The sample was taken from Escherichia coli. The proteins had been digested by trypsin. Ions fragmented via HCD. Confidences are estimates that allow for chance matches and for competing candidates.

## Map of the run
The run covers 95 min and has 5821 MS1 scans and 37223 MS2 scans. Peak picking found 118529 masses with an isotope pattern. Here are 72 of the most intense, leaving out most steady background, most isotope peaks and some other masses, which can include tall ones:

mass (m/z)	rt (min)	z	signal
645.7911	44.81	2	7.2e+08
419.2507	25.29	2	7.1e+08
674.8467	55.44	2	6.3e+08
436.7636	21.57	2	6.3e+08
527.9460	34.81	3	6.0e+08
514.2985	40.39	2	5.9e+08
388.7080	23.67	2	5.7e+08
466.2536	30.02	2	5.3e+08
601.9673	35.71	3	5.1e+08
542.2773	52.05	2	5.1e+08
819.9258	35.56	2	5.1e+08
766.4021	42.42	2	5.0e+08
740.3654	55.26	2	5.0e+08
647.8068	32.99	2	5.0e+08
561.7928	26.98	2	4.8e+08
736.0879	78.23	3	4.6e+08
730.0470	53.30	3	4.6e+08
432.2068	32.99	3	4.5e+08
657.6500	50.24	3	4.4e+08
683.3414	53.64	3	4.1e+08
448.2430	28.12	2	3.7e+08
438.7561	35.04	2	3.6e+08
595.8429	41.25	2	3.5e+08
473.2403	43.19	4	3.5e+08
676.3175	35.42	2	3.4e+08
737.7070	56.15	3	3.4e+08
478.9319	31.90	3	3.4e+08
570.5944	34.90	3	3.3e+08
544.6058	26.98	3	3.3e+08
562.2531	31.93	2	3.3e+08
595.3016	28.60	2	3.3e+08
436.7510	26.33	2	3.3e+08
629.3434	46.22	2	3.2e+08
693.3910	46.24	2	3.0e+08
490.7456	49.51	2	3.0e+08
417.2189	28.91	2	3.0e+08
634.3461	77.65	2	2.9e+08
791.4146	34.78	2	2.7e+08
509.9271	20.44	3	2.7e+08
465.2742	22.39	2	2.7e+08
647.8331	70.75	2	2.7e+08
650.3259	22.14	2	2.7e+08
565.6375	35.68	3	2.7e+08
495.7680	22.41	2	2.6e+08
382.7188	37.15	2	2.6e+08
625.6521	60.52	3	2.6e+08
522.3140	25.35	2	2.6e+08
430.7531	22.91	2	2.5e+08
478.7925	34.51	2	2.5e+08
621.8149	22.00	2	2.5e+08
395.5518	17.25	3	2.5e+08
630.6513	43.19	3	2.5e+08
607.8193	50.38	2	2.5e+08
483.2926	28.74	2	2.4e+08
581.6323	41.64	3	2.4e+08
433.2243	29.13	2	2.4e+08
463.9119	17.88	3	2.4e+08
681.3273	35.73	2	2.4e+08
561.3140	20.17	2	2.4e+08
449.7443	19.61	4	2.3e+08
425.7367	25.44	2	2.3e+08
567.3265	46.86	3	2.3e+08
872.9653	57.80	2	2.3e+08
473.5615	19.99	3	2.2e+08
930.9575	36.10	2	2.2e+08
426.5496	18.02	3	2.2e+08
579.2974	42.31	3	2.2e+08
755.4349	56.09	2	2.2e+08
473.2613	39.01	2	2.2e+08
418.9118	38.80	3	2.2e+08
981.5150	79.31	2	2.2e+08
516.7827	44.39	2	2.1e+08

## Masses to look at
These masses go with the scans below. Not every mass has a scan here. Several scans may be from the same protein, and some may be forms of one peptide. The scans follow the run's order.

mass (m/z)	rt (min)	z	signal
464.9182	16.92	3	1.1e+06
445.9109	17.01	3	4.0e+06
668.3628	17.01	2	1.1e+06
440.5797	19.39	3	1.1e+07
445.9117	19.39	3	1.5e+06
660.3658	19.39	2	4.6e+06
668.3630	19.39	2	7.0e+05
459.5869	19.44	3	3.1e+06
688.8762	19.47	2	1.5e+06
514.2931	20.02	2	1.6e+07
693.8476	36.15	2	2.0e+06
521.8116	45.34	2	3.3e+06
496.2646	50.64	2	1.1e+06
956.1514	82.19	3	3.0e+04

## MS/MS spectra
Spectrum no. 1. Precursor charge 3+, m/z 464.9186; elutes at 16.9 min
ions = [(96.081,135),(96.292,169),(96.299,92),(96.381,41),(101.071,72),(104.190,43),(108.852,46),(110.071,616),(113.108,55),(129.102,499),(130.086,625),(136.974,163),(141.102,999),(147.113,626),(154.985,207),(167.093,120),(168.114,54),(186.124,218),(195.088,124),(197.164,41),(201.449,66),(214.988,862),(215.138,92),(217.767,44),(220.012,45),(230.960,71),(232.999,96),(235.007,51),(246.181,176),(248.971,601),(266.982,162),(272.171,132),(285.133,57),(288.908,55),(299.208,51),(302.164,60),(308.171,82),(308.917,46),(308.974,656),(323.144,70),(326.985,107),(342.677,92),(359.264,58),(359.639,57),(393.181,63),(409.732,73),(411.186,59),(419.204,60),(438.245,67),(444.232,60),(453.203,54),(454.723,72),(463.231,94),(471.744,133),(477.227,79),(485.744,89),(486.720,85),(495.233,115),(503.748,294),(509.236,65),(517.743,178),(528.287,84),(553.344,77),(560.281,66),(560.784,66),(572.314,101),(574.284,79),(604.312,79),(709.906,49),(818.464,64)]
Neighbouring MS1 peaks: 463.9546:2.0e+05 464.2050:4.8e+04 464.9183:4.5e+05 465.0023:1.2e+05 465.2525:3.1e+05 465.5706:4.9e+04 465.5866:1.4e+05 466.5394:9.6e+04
Rank 1: (+57.02)-KLEM(+15.99)HQGHLVK (55%); alternatively K(+57.02)LEM(+15.99)HQGHLVK (35%)
Too few site-determining ions to place the modification firmly.
From: ATP-dependent protease subunit HslV (hslV, P0A7C0)
Marked peaks, assuming the first: y1 +K = 147.113, y2 +V = 246.181, y3 +L = 359.264, y5 +GH = 553.344, y7 +HQ = 818.464, y7++ = 409.732, y10++ +LEM(+15.99) = 604.312, b1 +(+57.02)-K = 186.124, b2 +L = 299.208, b8++ = 517.743, b9++ +L = 574.284, y1-H2O = 129.102, y1-NH3 = 130.086, y10-CH4SO++ = 572.314, b2-H2O++ = 141.102, b8-NH3++ = 509.236, int(GHL) = 308.171, int(HQG) = 323.144, Imm-Q = 101.071, Imm-H = 110.071

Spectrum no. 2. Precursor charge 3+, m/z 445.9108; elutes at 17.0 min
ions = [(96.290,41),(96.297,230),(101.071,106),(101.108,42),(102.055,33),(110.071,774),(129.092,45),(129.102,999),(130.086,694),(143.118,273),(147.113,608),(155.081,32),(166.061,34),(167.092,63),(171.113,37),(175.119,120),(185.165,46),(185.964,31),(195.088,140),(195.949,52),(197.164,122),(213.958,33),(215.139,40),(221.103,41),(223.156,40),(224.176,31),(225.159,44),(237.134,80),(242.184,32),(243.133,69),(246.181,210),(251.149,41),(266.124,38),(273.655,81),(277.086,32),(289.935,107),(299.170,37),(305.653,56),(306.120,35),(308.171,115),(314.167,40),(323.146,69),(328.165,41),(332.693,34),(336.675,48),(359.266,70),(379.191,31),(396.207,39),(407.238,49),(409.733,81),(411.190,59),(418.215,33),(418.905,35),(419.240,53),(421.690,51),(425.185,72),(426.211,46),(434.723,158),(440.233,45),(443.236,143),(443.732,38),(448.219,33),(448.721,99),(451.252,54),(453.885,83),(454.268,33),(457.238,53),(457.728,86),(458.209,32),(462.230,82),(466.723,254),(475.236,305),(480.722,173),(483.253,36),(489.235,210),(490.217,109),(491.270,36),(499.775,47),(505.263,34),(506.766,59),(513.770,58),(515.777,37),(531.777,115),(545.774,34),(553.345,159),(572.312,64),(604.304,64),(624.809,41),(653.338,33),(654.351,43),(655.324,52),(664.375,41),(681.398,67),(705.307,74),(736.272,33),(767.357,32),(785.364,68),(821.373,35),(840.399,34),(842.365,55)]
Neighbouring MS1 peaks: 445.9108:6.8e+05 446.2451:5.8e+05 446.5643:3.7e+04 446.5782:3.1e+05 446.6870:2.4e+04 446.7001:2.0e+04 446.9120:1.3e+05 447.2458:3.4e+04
Rank 1: KLEM(+15.99)HQGHLVK (99%)
From: ATP-dependent protease subunit HslV (hslV, P0A7C0)
Marked peaks: y1 +K = 147.113, y2 +V = 246.181, y3 +L = 359.266, y5 +GH = 553.345, y6 +Q = 681.398, y7++ +H = 409.733, y8++ +M(+15.99) = 483.253, y10++ +LE = 604.304, b2 +KL = 242.184, b5 +EM(+15.99)H = 655.324, b5++ = 328.165, b7 +QG = 840.399, b8++ +H = 489.235, b9++ +L = 545.774, y1-H2O = 129.102, y1-NH3 = 130.086, y6-NH3 = 664.375, y6-NH3++ = 332.693, y8-CH4SO++ = 451.252, b2-H2O = 224.176, b2-NH3 = 225.159, b4-CH4SO = 454.268, b8-NH3++ = 480.722, a1 = 101.108, parent-NH3+++ = 440.233, int(GHL) = 308.171, int(HQG) = 323.146, int(GHLV) = 407.238, Imm-Q = 101.071, Imm-E = 102.055, Imm-H = 110.071

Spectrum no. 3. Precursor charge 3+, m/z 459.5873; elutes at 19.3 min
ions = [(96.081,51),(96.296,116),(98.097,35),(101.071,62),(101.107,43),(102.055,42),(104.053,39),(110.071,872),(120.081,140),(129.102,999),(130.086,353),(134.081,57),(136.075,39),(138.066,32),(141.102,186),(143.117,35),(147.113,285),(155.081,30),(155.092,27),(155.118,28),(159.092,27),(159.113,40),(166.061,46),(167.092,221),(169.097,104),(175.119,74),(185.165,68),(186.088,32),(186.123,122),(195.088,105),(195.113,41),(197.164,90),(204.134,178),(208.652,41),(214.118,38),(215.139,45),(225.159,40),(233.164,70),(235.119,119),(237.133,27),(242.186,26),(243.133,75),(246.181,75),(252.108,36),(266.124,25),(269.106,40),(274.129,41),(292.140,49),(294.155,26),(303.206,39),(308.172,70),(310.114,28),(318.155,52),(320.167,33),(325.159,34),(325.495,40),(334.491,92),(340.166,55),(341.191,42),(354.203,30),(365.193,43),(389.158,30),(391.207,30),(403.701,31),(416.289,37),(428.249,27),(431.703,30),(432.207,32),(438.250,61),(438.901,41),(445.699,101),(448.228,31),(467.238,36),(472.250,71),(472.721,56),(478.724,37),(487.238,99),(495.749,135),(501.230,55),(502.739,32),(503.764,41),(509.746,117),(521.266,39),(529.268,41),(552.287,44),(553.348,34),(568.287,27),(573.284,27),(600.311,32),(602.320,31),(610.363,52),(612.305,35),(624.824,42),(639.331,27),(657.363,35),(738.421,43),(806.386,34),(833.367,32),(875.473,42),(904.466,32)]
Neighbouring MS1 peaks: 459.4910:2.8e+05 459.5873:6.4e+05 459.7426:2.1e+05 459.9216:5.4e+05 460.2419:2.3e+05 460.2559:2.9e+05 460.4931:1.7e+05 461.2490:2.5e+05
Against scan 2, the neutral mass is about 41.03 Da heavier. Recurring here: that scan's b2, y1 and y2. Moved by the same mass, divided by the ion's charge: scan 2's b8++ to 509.746, y8++ to 503.764, y10++ to 624.824.
Rank 1: KLEMHQGH(+57.02)LVK (75%)
From: ATP-dependent protease subunit HslV (hslV, P0A7C0), if the peptide is right
Marked peaks: y1 +K = 147.113, y2 +V = 246.181, y4 +H(+57.02)L = 553.348, y5 +G = 610.363, y6 +Q = 738.421, y7 +H = 875.473, y7++ = 438.250, y8++ +M = 503.764, y9++ +E = 568.287, y10++ +L = 624.824, b2 +KL = 242.186, b5 +EMH = 639.331, b5++ = 320.167, b8++ +QGH(+57.02) = 509.746, y1-H2O = 129.102, y1-NH3 = 130.086, b2-NH3 = 225.159, b3-NH3 = 354.203, b7-H2O = 806.386, b7-H2O++ = 403.701, b8-NH3++ = 501.230, a1 = 101.107, int(GH(+57.02)L) = 365.193, Imm-Q = 101.071, Imm-E = 102.055, Imm-M = 104.053, Imm-H = 110.071

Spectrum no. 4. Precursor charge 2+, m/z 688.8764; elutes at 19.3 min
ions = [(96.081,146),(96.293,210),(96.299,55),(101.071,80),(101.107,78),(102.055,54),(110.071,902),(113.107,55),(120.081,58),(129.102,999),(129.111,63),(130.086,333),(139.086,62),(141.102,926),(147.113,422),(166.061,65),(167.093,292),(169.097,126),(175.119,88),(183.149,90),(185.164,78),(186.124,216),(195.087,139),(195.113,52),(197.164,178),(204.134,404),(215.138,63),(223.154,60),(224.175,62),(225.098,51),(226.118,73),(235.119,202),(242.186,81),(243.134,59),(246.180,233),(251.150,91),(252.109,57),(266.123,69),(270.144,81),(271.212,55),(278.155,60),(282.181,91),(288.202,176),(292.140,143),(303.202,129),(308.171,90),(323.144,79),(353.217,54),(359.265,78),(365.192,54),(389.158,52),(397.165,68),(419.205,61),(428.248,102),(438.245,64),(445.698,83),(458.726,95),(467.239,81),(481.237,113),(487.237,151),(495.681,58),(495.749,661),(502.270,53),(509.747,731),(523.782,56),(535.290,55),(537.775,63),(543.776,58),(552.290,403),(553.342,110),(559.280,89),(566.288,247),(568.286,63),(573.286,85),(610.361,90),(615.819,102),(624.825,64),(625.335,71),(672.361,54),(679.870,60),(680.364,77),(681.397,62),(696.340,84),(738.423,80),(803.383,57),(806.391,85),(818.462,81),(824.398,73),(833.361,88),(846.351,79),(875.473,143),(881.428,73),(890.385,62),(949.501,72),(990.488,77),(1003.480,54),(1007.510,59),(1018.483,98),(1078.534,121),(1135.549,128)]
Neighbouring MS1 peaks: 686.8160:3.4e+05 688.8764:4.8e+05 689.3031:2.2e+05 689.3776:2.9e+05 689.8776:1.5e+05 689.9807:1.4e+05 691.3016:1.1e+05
Rank 1: KLEMH(+57.02)QGHLVK (45%); alternatively KLEMHQGH(+57.02)LVK (10%); alternatively KLE(+57.02)MHQGHLVK (10%)
Too few site-determining ions to place the modification firmly.
From: ATP-dependent protease subunit HslV (hslV, P0A7C0), if the peptide is right
Marked peaks, assuming the first: y1 +K = 147.113, y2 +V = 246.180, y3 +L = 359.265, y5 +GH = 553.342, y6 +Q = 681.397, y7 +H(+57.02) = 875.473, y7++ = 438.245, y9 +EM = 1135.549, y9++ = 568.286, y10++ +L = 624.825, b2 +KL = 242.186, b4 +EM = 502.270, b5 +H(+57.02) = 696.340, b6 +Q = 824.398, b7 +G = 881.428, b8 +H = 1018.483, b8++ = 509.747, b9++ +L = 566.288, b10++ +V = 615.819, y1-H2O = 129.102, y1-NH3 = 130.086, y9-H2O++ = 559.280, b2-H2O = 224.175, b3-H2O = 353.217, b6-H2O = 806.391, a1 = 101.107, a8 = 990.488, parent-H2O++ = 679.870, parent-NH3++ = 680.364, int(GHL) = 308.171, int(QGH) = 323.144, Imm-Q = 101.071, Imm-E = 102.055, Imm-H = 110.071

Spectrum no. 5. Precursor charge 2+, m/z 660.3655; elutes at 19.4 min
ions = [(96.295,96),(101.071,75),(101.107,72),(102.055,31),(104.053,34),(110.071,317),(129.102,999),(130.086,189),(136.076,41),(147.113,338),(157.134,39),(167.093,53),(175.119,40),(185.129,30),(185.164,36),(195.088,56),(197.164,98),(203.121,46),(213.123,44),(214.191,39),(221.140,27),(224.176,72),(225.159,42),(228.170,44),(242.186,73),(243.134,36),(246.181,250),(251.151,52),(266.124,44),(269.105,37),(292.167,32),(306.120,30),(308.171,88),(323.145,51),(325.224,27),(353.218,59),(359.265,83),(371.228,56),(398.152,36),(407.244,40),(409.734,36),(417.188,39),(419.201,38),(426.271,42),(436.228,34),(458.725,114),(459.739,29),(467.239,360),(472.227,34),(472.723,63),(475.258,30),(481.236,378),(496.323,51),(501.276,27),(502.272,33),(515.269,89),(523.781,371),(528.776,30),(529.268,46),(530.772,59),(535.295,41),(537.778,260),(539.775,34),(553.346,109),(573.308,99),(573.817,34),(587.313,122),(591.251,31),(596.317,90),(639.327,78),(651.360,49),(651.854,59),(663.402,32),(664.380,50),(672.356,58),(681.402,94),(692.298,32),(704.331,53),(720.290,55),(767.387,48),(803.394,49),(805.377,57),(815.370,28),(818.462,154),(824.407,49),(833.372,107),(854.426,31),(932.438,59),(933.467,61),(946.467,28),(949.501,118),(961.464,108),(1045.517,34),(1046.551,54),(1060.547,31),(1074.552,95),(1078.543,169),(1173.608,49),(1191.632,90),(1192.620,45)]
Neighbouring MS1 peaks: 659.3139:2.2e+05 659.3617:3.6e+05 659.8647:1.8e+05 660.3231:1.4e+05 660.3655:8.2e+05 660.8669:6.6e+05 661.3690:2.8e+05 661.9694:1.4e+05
Compared with scan 2, this peptide measures about 15.99 Da lighter. Shared peaks include that scan's b2, y1, y2, y3, y5, y6 and y7++. Moved by the same mass, divided by the ion's charge: that scan's b5 to 639.327, b7 to 824.407, b8++ to 481.236, b9++ to 537.778, y8++ to 475.258.
Rank 1: KLEMHQGHLVK (99%)
From: ATP-dependent protease subunit HslV (hslV, P0A7C0)
Marked peaks: y1 +K = 147.113, y2 +V = 246.181, y3 +L = 359.265, y4 +H = 496.323, y5 +G = 553.346, y6 +Q = 681.402, y7 +H = 818.462, y7++ = 409.734, y8 +M = 949.501, y8++ = 475.258, y9 +E = 1078.543, y9++ = 539.775, y10 +L = 1191.632, y10++ = 596.317, b2 +KL = 242.186, b3 +E = 371.228, b4 +M = 502.272, b5 +H = 639.327, b6 +Q = 767.387, b7 +G = 824.407, b8 +H = 961.464, b8++ = 481.236, b9 +L = 1074.552, b9++ = 537.778, b10 +V = 1173.608, b10++ = 587.313, y1-H2O = 129.102, y1-NH3 = 130.086, y2-H2O = 228.170, y6-NH3 = 664.380, y9-H2O++ = 530.772, b2-H2O = 224.176, b2-NH3 = 225.159, b3-H2O = 353.218, b8-H2O++ = 472.227, b8-NH3++ = 472.723, b9-H2O++ = 528.776, b9-NH3++ = 529.268, a1 = 101.107, a2 = 214.191, a8 = 933.467, a9 = 1046.551, parent-H2O++ = 651.360, parent-NH3++ = 651.854, int(GH-CO) = 167.093, int(GH) = 195.088, int(LE) = 243.134, int(HL) = 251.151, int(HQ) = 266.124, int(MH) = 269.105, int(GHL) = 308.171, int(HQG) = 323.145, int(QGHL) = 436.228, Imm-Q = 101.071, Imm-E = 102.055, Imm-M = 104.053, Imm-H = 110.071

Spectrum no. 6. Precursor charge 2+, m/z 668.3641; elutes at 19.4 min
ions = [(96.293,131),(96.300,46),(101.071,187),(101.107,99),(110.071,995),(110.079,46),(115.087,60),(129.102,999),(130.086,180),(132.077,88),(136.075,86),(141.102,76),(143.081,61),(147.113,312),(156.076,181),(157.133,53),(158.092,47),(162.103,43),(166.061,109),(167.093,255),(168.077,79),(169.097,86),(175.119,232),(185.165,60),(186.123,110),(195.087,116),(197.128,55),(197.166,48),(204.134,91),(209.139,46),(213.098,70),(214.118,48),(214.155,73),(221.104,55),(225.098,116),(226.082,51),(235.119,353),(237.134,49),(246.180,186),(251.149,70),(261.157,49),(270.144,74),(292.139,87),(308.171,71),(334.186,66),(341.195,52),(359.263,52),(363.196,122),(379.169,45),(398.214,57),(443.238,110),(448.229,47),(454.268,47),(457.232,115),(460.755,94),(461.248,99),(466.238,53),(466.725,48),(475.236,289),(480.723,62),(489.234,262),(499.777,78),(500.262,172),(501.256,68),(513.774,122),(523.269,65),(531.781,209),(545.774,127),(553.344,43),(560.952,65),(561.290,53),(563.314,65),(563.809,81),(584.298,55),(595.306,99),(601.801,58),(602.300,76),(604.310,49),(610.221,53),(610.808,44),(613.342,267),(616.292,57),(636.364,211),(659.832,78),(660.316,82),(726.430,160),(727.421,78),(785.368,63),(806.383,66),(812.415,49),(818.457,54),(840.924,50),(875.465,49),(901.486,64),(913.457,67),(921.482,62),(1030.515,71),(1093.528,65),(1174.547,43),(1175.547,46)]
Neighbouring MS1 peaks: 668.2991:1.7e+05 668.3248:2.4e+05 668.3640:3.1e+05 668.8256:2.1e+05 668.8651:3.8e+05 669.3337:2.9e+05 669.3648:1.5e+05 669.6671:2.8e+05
The same neutral mass as scan 2, at another charge, but 2 min later. Recurring here: that scan's b8++, b9++, y1, y2, y3, y5 and y10++.
Rank 1: KLEM(+15.99)HQGHLVK (99%)
From: ATP-dependent protease subunit HslV (hslV, P0A7C0)
Marked peaks: y1 +K = 147.113, y2 +V = 246.180, y3 +L = 359.263, y5 +GH = 553.344, y7 +HQ = 818.457, y10++ +LEM(+15.99) = 604.310, b8++ = 489.234, b9++ +L = 545.774, b10++ +V = 595.306, y1-H2O = 129.102, y1-NH3 = 130.086, b4-H2O = 500.262, b8-CH4SO = 913.457, b8-NH3++ = 480.723, a1 = 101.107, parent-CH4SO++ = 636.364, int(GHL) = 308.171, Imm-Q = 101.071, Imm-H = 110.071

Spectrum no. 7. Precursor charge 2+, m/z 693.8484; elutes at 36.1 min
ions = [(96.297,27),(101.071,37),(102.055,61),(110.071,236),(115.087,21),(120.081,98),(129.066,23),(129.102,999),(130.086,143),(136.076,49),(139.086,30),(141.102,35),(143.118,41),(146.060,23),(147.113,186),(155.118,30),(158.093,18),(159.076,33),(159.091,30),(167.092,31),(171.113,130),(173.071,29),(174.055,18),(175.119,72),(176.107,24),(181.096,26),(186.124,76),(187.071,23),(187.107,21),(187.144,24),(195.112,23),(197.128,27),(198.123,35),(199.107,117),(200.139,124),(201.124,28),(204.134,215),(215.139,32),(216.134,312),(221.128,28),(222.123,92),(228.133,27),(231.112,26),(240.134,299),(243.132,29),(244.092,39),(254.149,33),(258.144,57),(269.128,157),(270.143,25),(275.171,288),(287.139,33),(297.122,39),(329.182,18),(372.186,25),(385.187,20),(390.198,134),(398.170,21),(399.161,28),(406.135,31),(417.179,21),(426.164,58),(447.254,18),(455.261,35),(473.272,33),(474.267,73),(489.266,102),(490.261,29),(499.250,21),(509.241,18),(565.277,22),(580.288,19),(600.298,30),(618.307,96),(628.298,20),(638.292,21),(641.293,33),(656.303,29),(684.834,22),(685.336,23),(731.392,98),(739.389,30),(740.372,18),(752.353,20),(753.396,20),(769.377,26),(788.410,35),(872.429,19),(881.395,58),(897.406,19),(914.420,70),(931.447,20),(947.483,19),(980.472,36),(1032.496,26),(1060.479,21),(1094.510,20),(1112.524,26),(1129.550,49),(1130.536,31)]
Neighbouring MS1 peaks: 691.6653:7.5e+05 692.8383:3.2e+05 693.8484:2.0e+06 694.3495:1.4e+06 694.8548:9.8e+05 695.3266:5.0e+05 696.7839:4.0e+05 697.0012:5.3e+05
Rank 1: ELFDTYSKQAGK (45%)
From: UPF0313 protein YgiQ (ygiQ, Q8XBS7), if the peptide is right
Marked peaks: y1 +K = 147.113, y2 +G = 204.134, y3 +A = 275.171, y9++ = 499.250, b2 +EL = 243.132, b3 +F = 390.198, b9 = 1112.524, y1-H2O = 129.102, y1-NH3 = 130.086, y2-H2O = 186.124, y2-NH3 = 187.107, y3-NH3 = 258.144, y9-NH3 = 980.472, b9-H2O = 1094.510, a1 = 102.055, a2 = 215.139, parent-NH3++ = 685.336, Imm-Q = 101.071, Imm-F = 120.081, Imm-Y = 136.076

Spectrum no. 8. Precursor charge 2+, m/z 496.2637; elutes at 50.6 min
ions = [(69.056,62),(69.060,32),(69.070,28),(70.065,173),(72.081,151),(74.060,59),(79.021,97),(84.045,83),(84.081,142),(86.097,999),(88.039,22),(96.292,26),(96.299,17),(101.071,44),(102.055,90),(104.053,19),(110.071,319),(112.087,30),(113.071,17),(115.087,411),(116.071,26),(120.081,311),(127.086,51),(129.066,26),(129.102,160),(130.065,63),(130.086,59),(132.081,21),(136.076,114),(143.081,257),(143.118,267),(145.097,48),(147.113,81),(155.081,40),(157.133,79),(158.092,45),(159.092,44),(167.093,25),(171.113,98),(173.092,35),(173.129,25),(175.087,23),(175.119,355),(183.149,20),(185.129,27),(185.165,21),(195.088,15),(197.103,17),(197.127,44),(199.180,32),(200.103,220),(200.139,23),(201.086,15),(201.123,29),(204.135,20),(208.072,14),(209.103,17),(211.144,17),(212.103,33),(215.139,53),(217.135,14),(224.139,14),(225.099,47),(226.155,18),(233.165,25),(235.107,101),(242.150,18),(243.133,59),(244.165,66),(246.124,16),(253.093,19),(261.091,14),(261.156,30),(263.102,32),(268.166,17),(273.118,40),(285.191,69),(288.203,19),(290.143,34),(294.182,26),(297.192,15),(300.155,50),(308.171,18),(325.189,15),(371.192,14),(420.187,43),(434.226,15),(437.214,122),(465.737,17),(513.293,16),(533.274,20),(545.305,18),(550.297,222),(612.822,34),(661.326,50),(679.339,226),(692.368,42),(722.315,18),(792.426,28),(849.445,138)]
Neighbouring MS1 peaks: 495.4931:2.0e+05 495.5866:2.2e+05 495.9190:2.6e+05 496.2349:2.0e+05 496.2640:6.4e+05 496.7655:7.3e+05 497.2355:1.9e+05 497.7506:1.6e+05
Rank 1: QALEAM(+15.99)GKK (90%)
From: UPF0313 protein YgiQ (ygiQ, Q8XBS7)
Marked peaks: y1 +K = 147.113, y5 = 550.297, y6 +E = 679.339, y7 +L = 792.426, b2 +QA = 200.103, y1-H2O = 129.102, y1-NH3 = 130.086, y5-NH3 = 533.274, y6-H2O = 661.326, a1 = 101.071, a3 = 285.191, Imm-E-H2O = 84.045, Imm-K-NH3 = 84.081, Imm-L/I = 86.097, Imm-E = 102.055, Imm-M = 104.053

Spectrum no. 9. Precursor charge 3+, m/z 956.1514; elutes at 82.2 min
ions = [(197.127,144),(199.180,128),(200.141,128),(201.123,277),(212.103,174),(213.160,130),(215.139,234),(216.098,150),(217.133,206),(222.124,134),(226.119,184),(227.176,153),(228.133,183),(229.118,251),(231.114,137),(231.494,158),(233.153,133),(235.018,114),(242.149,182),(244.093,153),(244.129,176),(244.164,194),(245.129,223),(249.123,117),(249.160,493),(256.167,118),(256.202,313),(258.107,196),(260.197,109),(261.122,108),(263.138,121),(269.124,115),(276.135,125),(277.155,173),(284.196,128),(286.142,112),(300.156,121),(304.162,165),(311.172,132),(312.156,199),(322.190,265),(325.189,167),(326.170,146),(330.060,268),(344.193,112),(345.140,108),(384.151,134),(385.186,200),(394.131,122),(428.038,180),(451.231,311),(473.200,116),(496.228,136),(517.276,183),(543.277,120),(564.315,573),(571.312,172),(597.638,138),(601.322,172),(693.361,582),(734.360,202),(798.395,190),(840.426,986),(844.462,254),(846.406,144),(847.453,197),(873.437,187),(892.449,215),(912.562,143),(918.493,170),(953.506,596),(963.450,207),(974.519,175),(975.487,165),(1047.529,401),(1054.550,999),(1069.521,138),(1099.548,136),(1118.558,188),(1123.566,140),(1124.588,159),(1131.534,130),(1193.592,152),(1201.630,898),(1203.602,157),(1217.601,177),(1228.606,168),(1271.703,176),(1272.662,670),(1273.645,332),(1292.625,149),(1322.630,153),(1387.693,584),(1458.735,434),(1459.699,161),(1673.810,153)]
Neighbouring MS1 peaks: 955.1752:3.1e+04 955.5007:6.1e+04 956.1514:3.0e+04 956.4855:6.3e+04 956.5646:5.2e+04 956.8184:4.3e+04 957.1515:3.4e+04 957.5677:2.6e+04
Rank 1: LYN(+0.98)DKVIAGFAGGTADAFTLFELFER (65%)
From: ATP-dependent protease subunit HslV (hslV, P0A7C0), if the peptide is right
Marked peaks: y2 +ER = 304.162, y3 +F = 451.231, y3++ = 226.119, y4 +L = 564.315, y5 +E = 693.361, y6 +F = 840.426, y7 +L = 953.506, y8 +T = 1054.550, y9 +F = 1201.630, y9++ = 601.322, y10 +A = 1272.662, y11 +D = 1387.693, y12 +A = 1458.735, y15 +GGT = 1673.810, b2 +LY = 277.155, b7 = 847.453, b8 +A = 918.493, b24-NH3++ = 1273.645, a2 = 249.160, int(TL-H2O) = 197.127, int(VI) = 213.160, int(TL) = 215.139, int(GGT) = 216.098, int(FT-H2O) = 231.114, int(IAG) = 242.149, int(DK) = 244.129, int(FT) = 249.123, int(ADA) = 258.107, int(AGF) = 276.135, int(VIA) = 284.196, int(GTAD) = 345.140

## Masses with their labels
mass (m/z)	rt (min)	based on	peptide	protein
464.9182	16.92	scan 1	(+57.02)-KLEM(+15.99)HQGHLVK (site uncertain)	hslV
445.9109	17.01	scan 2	KLEM(+15.99)HQGHLVK	hslV
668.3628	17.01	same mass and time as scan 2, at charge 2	KLEM(+15.99)HQGHLVK	hslV
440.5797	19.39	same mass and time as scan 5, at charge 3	KLEMHQGHLVK	hslV
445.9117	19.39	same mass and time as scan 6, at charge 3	KLEM(+15.99)HQGHLVK	hslV
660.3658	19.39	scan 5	KLEMHQGHLVK	hslV
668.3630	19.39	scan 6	KLEM(+15.99)HQGHLVK	hslV
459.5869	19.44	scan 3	KLEMHQGH(+57.02)LVK (uncertain)	hslV, if the peptide is right
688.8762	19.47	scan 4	KLEMH(+57.02)QGHLVK (only a guess)	hslV, if the peptide is right
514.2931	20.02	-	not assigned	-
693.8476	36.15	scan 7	ELFDTYSKQAGK (only a guess)	ygiQ, if the peptide is right
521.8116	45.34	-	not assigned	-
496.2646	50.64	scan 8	QALEAM(+15.99)GKK	ygiQ
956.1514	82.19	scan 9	LYN(+0.98)DKVIAGFAGGTADAFTLFELFER (uncertain)	hslV, if the peptide is right